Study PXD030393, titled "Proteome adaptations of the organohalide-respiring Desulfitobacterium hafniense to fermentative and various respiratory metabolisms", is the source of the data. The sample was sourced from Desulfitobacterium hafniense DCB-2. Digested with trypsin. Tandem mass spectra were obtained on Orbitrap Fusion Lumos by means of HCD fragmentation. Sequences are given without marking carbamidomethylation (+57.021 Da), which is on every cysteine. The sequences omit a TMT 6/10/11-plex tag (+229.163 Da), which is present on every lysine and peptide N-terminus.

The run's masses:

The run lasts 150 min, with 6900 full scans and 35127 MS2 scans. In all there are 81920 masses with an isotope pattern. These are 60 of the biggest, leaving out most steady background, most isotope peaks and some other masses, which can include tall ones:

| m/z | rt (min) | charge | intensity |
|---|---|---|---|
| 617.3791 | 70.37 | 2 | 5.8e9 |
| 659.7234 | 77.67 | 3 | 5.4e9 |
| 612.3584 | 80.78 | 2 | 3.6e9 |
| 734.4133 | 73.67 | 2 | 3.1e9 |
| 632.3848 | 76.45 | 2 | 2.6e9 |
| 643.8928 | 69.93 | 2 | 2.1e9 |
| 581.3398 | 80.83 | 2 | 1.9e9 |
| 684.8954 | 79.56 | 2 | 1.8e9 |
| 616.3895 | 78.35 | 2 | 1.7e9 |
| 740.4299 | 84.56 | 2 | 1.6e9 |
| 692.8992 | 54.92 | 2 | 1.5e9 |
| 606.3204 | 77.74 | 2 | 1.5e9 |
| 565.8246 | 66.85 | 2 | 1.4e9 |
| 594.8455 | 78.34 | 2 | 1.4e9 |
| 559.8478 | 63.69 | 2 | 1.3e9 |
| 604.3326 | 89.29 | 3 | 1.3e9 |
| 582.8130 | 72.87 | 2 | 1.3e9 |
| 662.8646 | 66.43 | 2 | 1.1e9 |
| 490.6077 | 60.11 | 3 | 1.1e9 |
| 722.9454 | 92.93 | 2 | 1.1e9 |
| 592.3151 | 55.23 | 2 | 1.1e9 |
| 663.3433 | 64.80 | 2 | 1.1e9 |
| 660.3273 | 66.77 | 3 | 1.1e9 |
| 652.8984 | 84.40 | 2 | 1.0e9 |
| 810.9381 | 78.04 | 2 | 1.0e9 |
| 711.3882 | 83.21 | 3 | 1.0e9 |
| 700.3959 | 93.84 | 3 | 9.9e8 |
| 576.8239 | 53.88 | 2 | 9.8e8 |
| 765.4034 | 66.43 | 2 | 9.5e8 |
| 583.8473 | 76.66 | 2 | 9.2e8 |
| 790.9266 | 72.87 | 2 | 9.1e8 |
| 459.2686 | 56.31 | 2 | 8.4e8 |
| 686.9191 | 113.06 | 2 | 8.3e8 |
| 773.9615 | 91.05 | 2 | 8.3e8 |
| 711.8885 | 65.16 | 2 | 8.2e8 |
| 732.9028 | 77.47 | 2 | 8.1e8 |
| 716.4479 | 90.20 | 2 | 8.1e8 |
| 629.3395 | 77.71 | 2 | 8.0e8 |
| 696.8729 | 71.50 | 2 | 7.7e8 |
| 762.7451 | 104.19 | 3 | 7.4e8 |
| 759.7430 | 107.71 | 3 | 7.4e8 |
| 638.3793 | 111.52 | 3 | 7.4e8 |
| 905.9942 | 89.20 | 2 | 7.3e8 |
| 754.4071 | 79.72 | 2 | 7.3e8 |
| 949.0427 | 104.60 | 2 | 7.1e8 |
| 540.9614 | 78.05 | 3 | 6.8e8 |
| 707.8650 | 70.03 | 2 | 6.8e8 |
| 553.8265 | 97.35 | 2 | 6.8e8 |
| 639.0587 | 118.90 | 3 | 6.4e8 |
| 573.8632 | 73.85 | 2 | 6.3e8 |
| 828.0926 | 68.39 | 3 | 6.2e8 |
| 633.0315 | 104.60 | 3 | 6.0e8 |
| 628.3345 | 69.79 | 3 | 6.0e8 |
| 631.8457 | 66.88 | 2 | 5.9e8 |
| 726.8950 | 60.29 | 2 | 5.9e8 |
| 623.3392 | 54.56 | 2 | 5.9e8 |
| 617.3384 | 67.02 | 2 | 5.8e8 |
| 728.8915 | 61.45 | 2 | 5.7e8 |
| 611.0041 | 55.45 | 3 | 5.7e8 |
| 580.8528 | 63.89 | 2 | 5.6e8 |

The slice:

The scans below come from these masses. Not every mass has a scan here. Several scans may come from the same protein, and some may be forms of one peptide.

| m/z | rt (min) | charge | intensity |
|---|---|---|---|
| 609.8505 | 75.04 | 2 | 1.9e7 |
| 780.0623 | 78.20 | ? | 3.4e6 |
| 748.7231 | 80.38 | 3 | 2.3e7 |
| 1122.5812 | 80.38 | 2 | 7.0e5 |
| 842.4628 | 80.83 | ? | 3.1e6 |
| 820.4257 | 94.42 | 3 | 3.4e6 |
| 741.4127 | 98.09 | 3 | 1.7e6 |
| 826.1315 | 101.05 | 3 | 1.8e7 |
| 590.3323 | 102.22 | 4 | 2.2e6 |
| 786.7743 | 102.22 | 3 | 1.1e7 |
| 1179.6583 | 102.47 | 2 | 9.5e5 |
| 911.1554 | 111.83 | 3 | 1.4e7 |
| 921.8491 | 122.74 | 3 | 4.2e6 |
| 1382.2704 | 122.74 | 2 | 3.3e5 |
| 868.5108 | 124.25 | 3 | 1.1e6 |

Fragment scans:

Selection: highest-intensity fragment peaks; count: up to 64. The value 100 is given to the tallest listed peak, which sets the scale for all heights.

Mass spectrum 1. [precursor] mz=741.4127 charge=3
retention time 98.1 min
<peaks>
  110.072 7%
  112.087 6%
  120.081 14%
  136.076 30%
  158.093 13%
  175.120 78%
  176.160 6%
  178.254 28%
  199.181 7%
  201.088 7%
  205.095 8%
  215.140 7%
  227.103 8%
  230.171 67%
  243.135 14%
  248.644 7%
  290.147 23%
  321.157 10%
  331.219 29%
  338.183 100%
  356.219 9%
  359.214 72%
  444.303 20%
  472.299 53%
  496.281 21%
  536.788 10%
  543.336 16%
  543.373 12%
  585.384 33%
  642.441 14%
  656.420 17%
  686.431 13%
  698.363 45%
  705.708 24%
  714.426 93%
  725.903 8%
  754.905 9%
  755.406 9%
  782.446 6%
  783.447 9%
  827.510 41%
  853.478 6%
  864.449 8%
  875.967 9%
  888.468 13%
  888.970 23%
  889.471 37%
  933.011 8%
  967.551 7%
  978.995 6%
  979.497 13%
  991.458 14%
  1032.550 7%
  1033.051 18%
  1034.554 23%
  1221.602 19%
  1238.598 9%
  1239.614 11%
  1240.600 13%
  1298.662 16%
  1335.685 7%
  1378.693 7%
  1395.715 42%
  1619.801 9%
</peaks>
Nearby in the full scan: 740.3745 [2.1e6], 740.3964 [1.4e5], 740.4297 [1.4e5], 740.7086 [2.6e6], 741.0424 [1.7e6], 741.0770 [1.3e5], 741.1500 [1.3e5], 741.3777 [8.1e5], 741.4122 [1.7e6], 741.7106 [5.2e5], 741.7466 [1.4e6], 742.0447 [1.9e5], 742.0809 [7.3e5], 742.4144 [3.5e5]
Proposed peptide: unknown

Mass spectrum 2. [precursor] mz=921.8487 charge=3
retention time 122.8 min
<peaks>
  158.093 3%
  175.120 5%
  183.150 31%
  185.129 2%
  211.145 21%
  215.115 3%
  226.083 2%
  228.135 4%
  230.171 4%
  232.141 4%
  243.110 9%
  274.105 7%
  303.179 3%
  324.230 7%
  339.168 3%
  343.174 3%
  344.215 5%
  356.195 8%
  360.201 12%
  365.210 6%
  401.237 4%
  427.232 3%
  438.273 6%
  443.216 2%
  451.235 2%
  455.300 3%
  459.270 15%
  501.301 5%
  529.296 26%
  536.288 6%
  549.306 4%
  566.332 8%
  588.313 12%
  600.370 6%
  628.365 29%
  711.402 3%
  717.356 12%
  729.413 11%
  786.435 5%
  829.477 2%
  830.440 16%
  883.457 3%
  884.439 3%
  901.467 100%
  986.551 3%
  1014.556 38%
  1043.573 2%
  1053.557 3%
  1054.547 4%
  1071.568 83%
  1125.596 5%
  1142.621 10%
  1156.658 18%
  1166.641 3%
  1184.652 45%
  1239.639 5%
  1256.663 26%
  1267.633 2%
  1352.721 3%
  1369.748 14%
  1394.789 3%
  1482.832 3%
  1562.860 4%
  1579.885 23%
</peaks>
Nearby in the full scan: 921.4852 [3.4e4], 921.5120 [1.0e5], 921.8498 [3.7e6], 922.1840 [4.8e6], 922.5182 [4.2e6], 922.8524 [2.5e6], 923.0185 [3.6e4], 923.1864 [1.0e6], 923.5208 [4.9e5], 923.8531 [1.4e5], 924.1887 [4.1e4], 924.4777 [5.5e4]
Proposed peptide: NGQVTGDLGLPILNQIALEEVGAGR
How sure: 90%
Close rivals: NGQVTGDLGLPILNQAILEEVGAGR - 5%
These differ by one swap of neighbours.
Fragment assignments under the best match:
158.093	y1-NH3
175.120	y1
183.150	int. LP-CO
185.129	int. IA
211.145	int. LP
215.115	y2-NH3
228.135	int. QV
230.171	intact tag
232.141	y2
243.110	int. NQ
274.105	int. TGD
303.179	y3
324.230	int. LPI
343.174	y4-NH3
344.215	b1
356.195	int. LNQ
360.201	y4
401.237	b2
427.232	int. NQIA
438.273	int. PILN
443.216	int. ALEE
459.270	y5
501.301	a3
529.296	b3
566.332	int. PILNQ
588.313	y6
600.370	a4
628.365	b4
711.402	b5-H2O
717.356	y7
729.413	b5
786.435	b6
830.440	y8
883.457	b7-H2O
884.439	b7-NH3
901.467	b7
986.551	a8
1014.556	b8
1043.573	a9
1053.557	b9-H2O
1054.547	b9-NH3
1071.568	b9
1125.596	y11-NH3
1142.621	y11
1156.658	a10
1166.641	b10-H2O
1184.652	b10
1239.639	y12-NH3
1256.663	y12
1352.721	y13-NH3
1369.748	y13
1394.789	b12
1482.832	y14
1562.860	y15-NH3
1579.885	y15

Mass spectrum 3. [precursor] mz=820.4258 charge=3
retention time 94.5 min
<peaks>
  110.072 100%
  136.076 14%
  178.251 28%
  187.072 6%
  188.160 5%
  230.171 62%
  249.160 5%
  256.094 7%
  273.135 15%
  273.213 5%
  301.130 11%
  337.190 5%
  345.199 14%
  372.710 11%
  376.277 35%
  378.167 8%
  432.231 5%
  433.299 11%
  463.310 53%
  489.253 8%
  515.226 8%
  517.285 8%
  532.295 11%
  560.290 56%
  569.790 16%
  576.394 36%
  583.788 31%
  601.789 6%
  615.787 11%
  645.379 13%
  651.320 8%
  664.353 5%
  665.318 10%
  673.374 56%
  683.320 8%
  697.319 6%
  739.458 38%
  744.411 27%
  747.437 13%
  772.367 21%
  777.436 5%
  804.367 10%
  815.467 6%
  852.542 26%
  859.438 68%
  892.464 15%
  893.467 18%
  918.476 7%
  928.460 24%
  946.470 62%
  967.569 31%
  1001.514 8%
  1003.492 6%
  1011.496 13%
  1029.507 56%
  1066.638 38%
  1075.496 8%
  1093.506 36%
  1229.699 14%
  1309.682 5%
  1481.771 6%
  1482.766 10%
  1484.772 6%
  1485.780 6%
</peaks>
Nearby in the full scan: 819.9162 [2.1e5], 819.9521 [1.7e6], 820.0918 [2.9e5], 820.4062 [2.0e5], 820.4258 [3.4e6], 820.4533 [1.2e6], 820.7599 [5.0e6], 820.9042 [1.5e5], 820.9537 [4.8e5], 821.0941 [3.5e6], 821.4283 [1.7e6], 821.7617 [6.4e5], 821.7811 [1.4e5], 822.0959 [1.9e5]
Proposed peptide: DSGAIADSM[Oxidation]HYVDLYISK
How sure: 99%
Fragment assignments:
110.072	immonium H
136.076	immonium Y
187.072	int. AD
230.171	intact tag
273.135	int. HY-CO
301.130	int. HY
345.199	b1
376.277	y1
378.167	int. YVD
432.231	b2
463.310	y2
489.253	b3
515.226	int. HYVD
532.295	a4
560.290	b4
576.394	y3
615.787	b10^2
645.379	a5
673.374	b5
697.319	b11^2
739.458	y4
744.411	b6
804.367	b13^2
852.542	y5
859.438	b7
918.476	a8
928.460	b8-H2O
946.470	b8
967.569	y6
1029.507	b9-CH4SO
1066.638	y7
1075.496	b9-H2O
1093.506	b9
1229.699	y8

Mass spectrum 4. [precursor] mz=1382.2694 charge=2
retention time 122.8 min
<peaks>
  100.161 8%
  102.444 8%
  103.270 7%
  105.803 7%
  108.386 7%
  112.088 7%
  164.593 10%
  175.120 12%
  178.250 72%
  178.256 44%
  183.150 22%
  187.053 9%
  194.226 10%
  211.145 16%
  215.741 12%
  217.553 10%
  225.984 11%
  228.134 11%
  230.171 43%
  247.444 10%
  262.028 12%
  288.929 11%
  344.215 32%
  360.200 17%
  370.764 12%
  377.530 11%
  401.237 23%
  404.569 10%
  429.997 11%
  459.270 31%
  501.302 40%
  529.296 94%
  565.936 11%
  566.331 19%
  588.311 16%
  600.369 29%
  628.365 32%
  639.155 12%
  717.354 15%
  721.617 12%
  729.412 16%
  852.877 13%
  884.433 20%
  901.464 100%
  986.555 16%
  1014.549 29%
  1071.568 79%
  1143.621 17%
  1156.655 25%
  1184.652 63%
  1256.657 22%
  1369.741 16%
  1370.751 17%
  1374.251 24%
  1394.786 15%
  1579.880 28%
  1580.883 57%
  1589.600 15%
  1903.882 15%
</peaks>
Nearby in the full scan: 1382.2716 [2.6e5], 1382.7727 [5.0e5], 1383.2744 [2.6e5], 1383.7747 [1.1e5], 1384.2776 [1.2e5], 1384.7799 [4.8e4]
Same neutral mass as scan 2, in a different charge state and at about the same time. Shared peaks include scan 2's y1, y4, y5, y6, y7, y12, y13 and y15.
Proposed peptide: NGQVTGDLGLPILNQIALEEVGAGR
How sure: 95%
Fragment assignments:
112.088	immonium R-NH3
175.120	y1
183.150	int. LP-CO
211.145	int. LP
228.134	int. QV
230.171	intact tag
344.215	b1
360.200	y4
401.237	b2
459.270	y5
501.302	a3
529.296	b3
566.331	int. PILNQ
588.311	y6
600.369	a4
628.365	b4
717.354	y7
729.412	b5
884.433	b7-NH3
901.464	b7
986.555	a8
1014.549	b8
1071.568	b9
1156.655	a10
1184.652	b10
1256.657	y12
1369.741	y13
1370.751	y13 13C
1394.786	b12
1579.880	y15

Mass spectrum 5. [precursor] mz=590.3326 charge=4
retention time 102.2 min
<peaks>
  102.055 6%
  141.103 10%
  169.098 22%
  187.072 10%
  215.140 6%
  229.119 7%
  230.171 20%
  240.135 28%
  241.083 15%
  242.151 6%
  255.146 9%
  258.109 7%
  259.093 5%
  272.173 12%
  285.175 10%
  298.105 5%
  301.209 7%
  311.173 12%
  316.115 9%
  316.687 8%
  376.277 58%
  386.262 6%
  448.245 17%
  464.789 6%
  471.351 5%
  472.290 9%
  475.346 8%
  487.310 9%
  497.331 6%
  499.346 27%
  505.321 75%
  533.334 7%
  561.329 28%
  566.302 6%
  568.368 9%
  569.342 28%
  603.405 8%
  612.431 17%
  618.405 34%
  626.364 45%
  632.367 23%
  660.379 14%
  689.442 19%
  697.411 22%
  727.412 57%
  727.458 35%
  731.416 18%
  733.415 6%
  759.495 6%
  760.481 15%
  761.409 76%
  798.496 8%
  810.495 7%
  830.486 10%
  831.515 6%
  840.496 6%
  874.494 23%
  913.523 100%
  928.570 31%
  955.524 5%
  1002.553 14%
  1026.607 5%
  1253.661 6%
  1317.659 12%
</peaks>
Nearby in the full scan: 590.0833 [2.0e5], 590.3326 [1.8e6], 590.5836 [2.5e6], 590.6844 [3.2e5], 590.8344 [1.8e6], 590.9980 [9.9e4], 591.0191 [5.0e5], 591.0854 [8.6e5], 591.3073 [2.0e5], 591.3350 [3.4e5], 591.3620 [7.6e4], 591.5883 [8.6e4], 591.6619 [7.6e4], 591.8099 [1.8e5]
Proposed peptide: AM[Oxidation]LAELQEEGIPAAALEK
How sure: 99%
Fragment assignments:
102.055	immonium E
141.103	int. PA-CO
169.098	int. PA
187.072	int. EG
230.171	intact tag
240.135	int. PAA
241.083	int. EE-H2O
242.151	int. LQ
258.109	int. QE
259.093	int. EE
298.105	int. EEG-H2O
301.209	b1
311.173	int. PAAA
316.115	int. EEG
376.277	y1
448.245	b2
464.789	y7^2
487.310	y2-H2O
497.331	b3-CH4SO
505.321	y2
533.334	a3
561.329	b3
568.368	b4-CH4SO
618.405	y3
632.367	b4
689.442	y4
697.411	b5-CH4SO
733.415	a5
760.481	y5
761.409	b5
810.495	b6-CH4SO
831.515	y6
874.494	b6
928.570	y7
1002.553	b7
1253.661	b10-CH4SO
1317.659	b10

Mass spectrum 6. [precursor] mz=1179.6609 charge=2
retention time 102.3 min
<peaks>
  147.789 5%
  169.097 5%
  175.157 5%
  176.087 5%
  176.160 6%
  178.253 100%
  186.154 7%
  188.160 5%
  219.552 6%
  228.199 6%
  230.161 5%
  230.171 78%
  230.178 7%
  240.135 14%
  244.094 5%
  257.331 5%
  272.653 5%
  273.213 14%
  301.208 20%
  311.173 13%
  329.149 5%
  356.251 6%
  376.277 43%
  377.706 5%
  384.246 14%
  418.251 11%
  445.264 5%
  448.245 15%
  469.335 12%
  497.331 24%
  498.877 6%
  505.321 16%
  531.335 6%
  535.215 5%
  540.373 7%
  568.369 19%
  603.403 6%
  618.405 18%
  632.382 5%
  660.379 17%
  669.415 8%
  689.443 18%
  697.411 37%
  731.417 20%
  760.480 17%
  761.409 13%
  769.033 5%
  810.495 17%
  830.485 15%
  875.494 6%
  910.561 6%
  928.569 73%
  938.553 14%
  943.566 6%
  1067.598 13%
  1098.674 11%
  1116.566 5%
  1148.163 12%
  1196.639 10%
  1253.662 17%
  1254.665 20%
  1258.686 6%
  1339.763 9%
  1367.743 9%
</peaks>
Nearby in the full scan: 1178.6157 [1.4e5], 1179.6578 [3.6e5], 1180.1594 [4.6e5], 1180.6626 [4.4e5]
The same neutral mass as scan 5, at another charge and at about the same time. Recurring here: that scan's b2, b5, y1, y2, y3, y4, y5 and y7.
Proposed peptide: AM[Oxidation]LAELQEEGIPAAALEK
How sure: 99%
Fragment assignments:
230.171	intact tag
240.135	int. PAA
273.213	a1
301.208	b1
311.173	int. PAAA
376.277	y1
384.246	b2-CH4SO
448.245	b2
497.331	b3-CH4SO
505.321	y2
568.369	b4-CH4SO
618.405	y3
689.443	y4
697.411	b5-CH4SO
760.480	y5
761.409	b5
810.495	b6-CH4SO
910.561	y7-H2O
928.569	y7
938.553	b7-CH4SO
1067.598	b8-CH4SO
1098.674	y9
1196.639	b9-CH4SO
1253.662	b10-CH4SO
1254.665	b10-CH4SO 13C

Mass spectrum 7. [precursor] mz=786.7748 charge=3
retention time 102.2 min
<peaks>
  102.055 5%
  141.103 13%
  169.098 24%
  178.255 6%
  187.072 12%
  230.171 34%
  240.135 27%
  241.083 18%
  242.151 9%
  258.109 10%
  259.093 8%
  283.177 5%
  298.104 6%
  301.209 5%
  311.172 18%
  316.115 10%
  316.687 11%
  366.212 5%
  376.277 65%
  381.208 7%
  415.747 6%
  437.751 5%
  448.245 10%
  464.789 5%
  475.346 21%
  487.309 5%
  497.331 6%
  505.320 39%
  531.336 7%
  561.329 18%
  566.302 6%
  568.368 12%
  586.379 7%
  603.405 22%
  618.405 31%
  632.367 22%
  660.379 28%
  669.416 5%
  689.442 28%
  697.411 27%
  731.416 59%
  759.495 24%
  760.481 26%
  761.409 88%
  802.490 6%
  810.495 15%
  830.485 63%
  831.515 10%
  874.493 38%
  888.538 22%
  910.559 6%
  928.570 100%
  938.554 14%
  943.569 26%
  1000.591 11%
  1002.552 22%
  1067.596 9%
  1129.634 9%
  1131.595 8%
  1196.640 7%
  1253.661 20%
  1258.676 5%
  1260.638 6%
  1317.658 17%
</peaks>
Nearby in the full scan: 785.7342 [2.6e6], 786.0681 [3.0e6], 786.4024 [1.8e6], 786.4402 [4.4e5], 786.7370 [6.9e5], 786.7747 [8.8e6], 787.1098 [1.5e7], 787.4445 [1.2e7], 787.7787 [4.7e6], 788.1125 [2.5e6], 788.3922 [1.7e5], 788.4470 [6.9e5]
The same neutral mass as scan 5, in a different charge state and at about the same time. Shared peaks include that scan's y1, y2, y3, y4, y5, y6, y7 and y7^2.
Proposed peptide: AM[Oxidation]LAELQEEGIPAAALEK
How sure: 99%
Fragment assignments:
102.055	immonium E
141.103	int. PA-CO
169.098	int. PA
187.072	int. EG
230.171	intact tag
240.135	int. PAA
241.083	int. EE-H2O
242.151	int. LQ
258.109	int. QE
259.093	int. EE
298.104	int. EEG-H2O
301.209	b1
311.172	int. PAAA
316.115	int. EEG
376.277	y1
448.245	b2
464.789	y7^2
487.309	y2-H2O
497.331	b3-CH4SO
505.320	y2
561.329	b3
568.368	b4-CH4SO
618.405	y3
632.367	b4
689.442	y4
697.411	b5-CH4SO
760.481	y5
761.409	b5
810.495	b6-CH4SO
831.515	y6
874.493	b6
910.559	y7-H2O
928.570	y7
938.554	b7-CH4SO
1002.552	b7
1067.596	b8-CH4SO
1131.595	b8
1196.640	b9-CH4SO
1253.661	b10-CH4SO
1260.638	b9
1317.658	b10

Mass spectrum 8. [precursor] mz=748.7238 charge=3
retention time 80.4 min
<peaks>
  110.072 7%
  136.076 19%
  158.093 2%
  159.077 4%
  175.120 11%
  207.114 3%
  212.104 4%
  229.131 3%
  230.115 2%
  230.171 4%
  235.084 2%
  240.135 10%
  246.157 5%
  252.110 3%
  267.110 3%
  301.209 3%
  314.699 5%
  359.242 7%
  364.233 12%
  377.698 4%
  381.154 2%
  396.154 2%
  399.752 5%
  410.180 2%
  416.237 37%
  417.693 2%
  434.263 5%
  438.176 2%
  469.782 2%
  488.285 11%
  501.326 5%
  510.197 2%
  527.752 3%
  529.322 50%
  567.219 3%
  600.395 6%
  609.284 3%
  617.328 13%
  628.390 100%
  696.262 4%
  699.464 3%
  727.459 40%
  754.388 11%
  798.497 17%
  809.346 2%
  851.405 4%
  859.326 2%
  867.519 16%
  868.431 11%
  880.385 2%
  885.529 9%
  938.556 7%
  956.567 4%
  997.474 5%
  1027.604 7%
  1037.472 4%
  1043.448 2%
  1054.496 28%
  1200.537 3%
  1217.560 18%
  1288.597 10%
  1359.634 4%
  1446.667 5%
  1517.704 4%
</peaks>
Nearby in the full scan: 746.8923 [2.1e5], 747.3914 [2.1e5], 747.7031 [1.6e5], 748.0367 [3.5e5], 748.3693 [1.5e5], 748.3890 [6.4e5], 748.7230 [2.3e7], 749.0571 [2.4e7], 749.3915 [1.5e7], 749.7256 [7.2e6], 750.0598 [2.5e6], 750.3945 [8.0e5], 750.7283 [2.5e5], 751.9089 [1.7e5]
Proposed peptide: ADIVVASAAYGENHEEIAR
How sure: 99%
Fragment assignments:
110.072	immonium H
136.076	immonium Y
158.093	y1-NH3
159.077	int. AS
175.120	y1
212.104	int. ASA-H2O
229.131	y2-NH3
230.115	int. ASA
230.171	intact tag
246.157	y2
252.110	int. NH
267.110	int. HE
301.209	b1
359.242	y3
377.698	y6^2
381.154	int. ENH
396.154	int. HEE
416.237	b2
438.176	int. GENH
488.285	y4
501.326	a3
510.197	int. ENHE
527.752	y9^2
529.322	b3
600.395	a4
609.284	y10^2
617.328	y5
628.390	b4
699.464	a5
727.459	b5
754.388	y6
798.497	b6
851.405	y7-NH3
867.519	b7-H2O
868.431	y7
885.529	b7
938.556	b8-H2O
956.567	b8
997.474	y8
1027.604	b9
1037.472	y9-NH3
1054.496	y9
1200.537	y10-NH3
1217.560	y10
1288.597	y11
1359.634	y12
1446.667	y13
1517.704	y14

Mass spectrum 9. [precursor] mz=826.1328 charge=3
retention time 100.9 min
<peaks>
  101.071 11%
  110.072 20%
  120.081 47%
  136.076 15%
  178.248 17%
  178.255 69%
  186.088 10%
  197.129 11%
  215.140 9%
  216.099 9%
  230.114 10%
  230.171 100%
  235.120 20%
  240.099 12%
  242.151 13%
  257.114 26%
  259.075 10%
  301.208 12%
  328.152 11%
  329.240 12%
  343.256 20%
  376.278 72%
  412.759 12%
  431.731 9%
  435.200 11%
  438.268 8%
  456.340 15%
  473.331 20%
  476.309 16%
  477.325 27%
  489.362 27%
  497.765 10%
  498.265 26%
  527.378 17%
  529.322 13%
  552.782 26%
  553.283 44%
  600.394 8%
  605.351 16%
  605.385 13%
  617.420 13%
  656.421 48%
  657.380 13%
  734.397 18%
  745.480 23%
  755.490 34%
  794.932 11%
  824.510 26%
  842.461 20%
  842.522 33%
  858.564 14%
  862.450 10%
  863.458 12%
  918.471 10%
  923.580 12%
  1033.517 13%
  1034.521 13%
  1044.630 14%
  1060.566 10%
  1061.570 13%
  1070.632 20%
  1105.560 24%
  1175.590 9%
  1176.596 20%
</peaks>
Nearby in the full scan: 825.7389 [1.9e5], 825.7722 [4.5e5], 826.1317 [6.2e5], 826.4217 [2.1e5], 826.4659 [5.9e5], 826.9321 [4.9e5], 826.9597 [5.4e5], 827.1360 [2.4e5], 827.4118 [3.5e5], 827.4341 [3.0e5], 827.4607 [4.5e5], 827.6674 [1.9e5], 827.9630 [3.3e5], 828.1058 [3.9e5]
Proposed peptide: ILAEVSVEM[Oxidation]SQGEIQQIK
How sure: 99%
Fragment assignments:
101.071	immonium Q
230.171	intact tag
343.256	b1
376.278	y1
456.340	b2
489.362	y2
527.378	b3
600.394	y3-NH3
617.420	y3
656.421	b4
745.480	y4
755.490	b5
824.510	b6-H2O
842.522	b6
858.564	y5
923.580	b7-H2O
1044.630	y7
1070.632	b8

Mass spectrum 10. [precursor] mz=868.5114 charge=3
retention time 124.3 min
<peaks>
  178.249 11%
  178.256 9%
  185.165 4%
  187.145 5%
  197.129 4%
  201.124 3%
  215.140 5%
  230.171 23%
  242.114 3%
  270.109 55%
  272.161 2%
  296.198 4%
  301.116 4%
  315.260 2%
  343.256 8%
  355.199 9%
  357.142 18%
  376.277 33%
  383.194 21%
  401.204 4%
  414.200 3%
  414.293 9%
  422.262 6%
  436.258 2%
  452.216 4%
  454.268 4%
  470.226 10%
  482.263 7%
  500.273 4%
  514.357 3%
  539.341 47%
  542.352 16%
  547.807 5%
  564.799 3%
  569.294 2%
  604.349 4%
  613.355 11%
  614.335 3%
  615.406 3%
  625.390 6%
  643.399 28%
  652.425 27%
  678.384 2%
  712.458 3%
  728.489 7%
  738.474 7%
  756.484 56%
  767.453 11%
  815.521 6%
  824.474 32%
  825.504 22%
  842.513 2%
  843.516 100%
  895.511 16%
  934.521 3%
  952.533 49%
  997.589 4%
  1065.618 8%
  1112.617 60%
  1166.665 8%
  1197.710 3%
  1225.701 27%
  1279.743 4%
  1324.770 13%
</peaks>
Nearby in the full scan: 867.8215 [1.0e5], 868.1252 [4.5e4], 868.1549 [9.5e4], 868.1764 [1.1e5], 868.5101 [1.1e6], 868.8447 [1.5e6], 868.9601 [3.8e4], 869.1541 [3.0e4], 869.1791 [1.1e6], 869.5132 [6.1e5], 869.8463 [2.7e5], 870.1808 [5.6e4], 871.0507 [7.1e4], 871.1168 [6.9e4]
Proposed peptide: LAQTLSPGDLVLTLGAGDIYK
How sure: 99%
Fragment assignments:
187.145	int. TL-CO
197.129	int. TL-H2O
201.124	int. LS
215.140	int. TL
230.171	intact tag
242.114	int. SPG
270.109	int. PGD
272.161	int. TLG
301.116	int. GAGD
315.260	a1
343.256	b1
355.199	int. LSPG
357.142	int. SPGD
376.277	y1
383.194	int. PGDL
414.293	b2
482.263	int. PGDLV
514.357	a3
539.341	y2
542.352	b3
615.406	a4
625.390	b4-H2O
643.399	b4
652.425	y3
728.489	a5
738.474	b5-H2O
756.484	b5
767.453	y4
815.521	a6
824.474	y5
825.504	b6-H2O
843.516	b6
895.511	y6
934.521	y7-H2O
952.533	y7
997.589	b8
1065.618	y8
1112.617	b9
1166.665	y9
1197.710	a10
1225.701	b10
1279.743	y10
1324.770	b11

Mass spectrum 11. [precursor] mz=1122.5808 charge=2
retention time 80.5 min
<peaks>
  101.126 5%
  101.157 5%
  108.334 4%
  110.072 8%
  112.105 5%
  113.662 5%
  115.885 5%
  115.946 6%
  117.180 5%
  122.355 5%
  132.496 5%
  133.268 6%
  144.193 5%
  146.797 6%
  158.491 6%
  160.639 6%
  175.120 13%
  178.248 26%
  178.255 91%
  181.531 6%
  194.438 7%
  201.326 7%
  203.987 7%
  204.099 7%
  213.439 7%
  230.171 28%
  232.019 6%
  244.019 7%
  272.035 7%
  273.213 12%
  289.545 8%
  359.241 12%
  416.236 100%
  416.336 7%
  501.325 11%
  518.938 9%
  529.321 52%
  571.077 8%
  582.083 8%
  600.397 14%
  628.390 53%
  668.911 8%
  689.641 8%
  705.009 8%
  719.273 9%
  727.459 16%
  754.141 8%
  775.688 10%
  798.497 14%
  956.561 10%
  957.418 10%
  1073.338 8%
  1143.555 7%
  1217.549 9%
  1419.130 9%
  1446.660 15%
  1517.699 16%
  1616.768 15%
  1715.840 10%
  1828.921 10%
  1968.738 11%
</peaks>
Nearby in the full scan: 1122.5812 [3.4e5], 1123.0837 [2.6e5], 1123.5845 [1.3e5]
Same neutral mass as scan 8, in a different charge state and at about the same time. Recurring here: scan 8's b5, b6, b8, y1, y3, y10, y13 and y14.
Proposed peptide: ADIVVASAAYGENHEEIAR
How sure: 99%
Fragment assignments:
110.072	immonium H
175.120	y1
230.171	intact tag
273.213	a1
359.241	y3
416.236	b2
501.325	a3
529.321	b3
600.397	a4
628.390	b4
727.459	b5
798.497	b6
956.561	b8
1217.549	y10
1446.660	y13
1517.699	y14
1616.768	y15
1715.840	y16
1828.921	y17

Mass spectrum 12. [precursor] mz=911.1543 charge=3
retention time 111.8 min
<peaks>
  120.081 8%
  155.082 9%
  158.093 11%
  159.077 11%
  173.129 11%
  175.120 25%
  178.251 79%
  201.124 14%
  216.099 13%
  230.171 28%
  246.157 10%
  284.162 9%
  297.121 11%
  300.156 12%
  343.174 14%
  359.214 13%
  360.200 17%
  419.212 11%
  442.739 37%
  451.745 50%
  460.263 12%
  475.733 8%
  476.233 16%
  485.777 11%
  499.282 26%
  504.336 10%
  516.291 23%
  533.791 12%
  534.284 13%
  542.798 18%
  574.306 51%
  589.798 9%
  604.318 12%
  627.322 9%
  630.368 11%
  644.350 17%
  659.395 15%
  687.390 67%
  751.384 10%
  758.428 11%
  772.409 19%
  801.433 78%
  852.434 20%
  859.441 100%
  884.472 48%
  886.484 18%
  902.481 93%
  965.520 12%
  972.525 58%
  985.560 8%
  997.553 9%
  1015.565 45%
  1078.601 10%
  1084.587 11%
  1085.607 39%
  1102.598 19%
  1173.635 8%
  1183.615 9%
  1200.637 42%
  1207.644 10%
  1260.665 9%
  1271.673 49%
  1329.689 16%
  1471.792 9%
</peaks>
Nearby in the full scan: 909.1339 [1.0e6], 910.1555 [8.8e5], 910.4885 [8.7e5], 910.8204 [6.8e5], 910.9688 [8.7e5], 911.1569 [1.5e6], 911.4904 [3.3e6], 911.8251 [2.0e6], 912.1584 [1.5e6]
Proposed peptide: ETNLNTISASSLADLISQQGVNAR
How sure: 99%
Fragment assignments:
158.093	y1-NH3
159.077	int. SA
173.129	int. IS-CO
175.120	y1
201.124	int. IS
216.099	int. TN
230.171	intact tag
246.157	y2
300.156	int. LAD
343.174	y3-NH3
359.214	b1
360.200	y3
460.263	b2
516.291	y5
574.306	b3
627.322	y6-NH3
644.350	y6
659.395	a4
687.390	b4
772.409	y7
801.433	b5
859.441	y8
884.472	b6-H2O
902.481	b6
972.525	y9
997.553	b7-H2O
1015.565	b7
1084.587	b8-H2O
1085.607	y10
1102.598	b8
1173.635	b9
1183.615	y11-NH3
1200.637	y11
1260.665	b10
1271.673	y12
1329.689	b11-H2O
1471.792	y14

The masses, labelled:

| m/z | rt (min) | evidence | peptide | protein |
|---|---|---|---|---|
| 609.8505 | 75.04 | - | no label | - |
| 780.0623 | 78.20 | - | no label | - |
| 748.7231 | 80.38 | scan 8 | ADIVVASAAYGENHEEIAR | murC |
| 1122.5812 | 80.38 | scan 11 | ADIVVASAAYGENHEEIAR | murC |
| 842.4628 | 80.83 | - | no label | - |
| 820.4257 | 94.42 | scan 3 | DSGAIADSM[Oxidation]HYVDLYISK | Polyprenyl synthetase (B8G2M9) |
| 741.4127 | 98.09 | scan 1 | no label | - |
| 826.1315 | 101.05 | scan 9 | ILAEVSVEM[Oxidation]SQGEIQQIK | Polyprenyl synthetase (B8G2M9) |
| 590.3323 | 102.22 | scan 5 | AM[Oxidation]LAELQEEGIPAAALEK | Xanthine dehydrogenase (B8G0A0) |
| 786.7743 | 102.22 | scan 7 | AM[Oxidation]LAELQEEGIPAAALEK | Xanthine dehydrogenase (B8G0A0) |
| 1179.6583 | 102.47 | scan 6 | AM[Oxidation]LAELQEEGIPAAALEK | Xanthine dehydrogenase (B8G0A0) |
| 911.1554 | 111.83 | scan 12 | ETNLNTISASSLADLISQQGVNAR | murC |
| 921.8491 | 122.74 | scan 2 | NGQVTGDLGLPILNQIALEEVGAGR | Xanthine dehydrogenase (B8G0A0) |
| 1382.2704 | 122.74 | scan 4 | NGQVTGDLGLPILNQIALEEVGAGR | Xanthine dehydrogenase (B8G0A0) |
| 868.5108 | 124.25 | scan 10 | LAQTLSPGDLVLTLGAGDIYK | murC |

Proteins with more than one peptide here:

- Scans 2, 4, 5, 6 and 7: 2 peptides of Xanthine dehydrogenase (Dhaf_3138, B8G0A0). These scans cover residues 150-174 and 312-329 of its 398 residues.
- Scans 3 and 9: 2 peptides of Polyprenyl synthetase (Dhaf_3361, B8G2M9). These scans cover residues 134-151 and 276-293 of its 322 residues.
- Scans 8, 10, 11 and 12: 3 peptides of UDP-N-acetylmuramate--L-alanine ligase (murC, Q24ZG1). These scans cover residues 63-81, 387-410 and 422-442 of its 449 residues.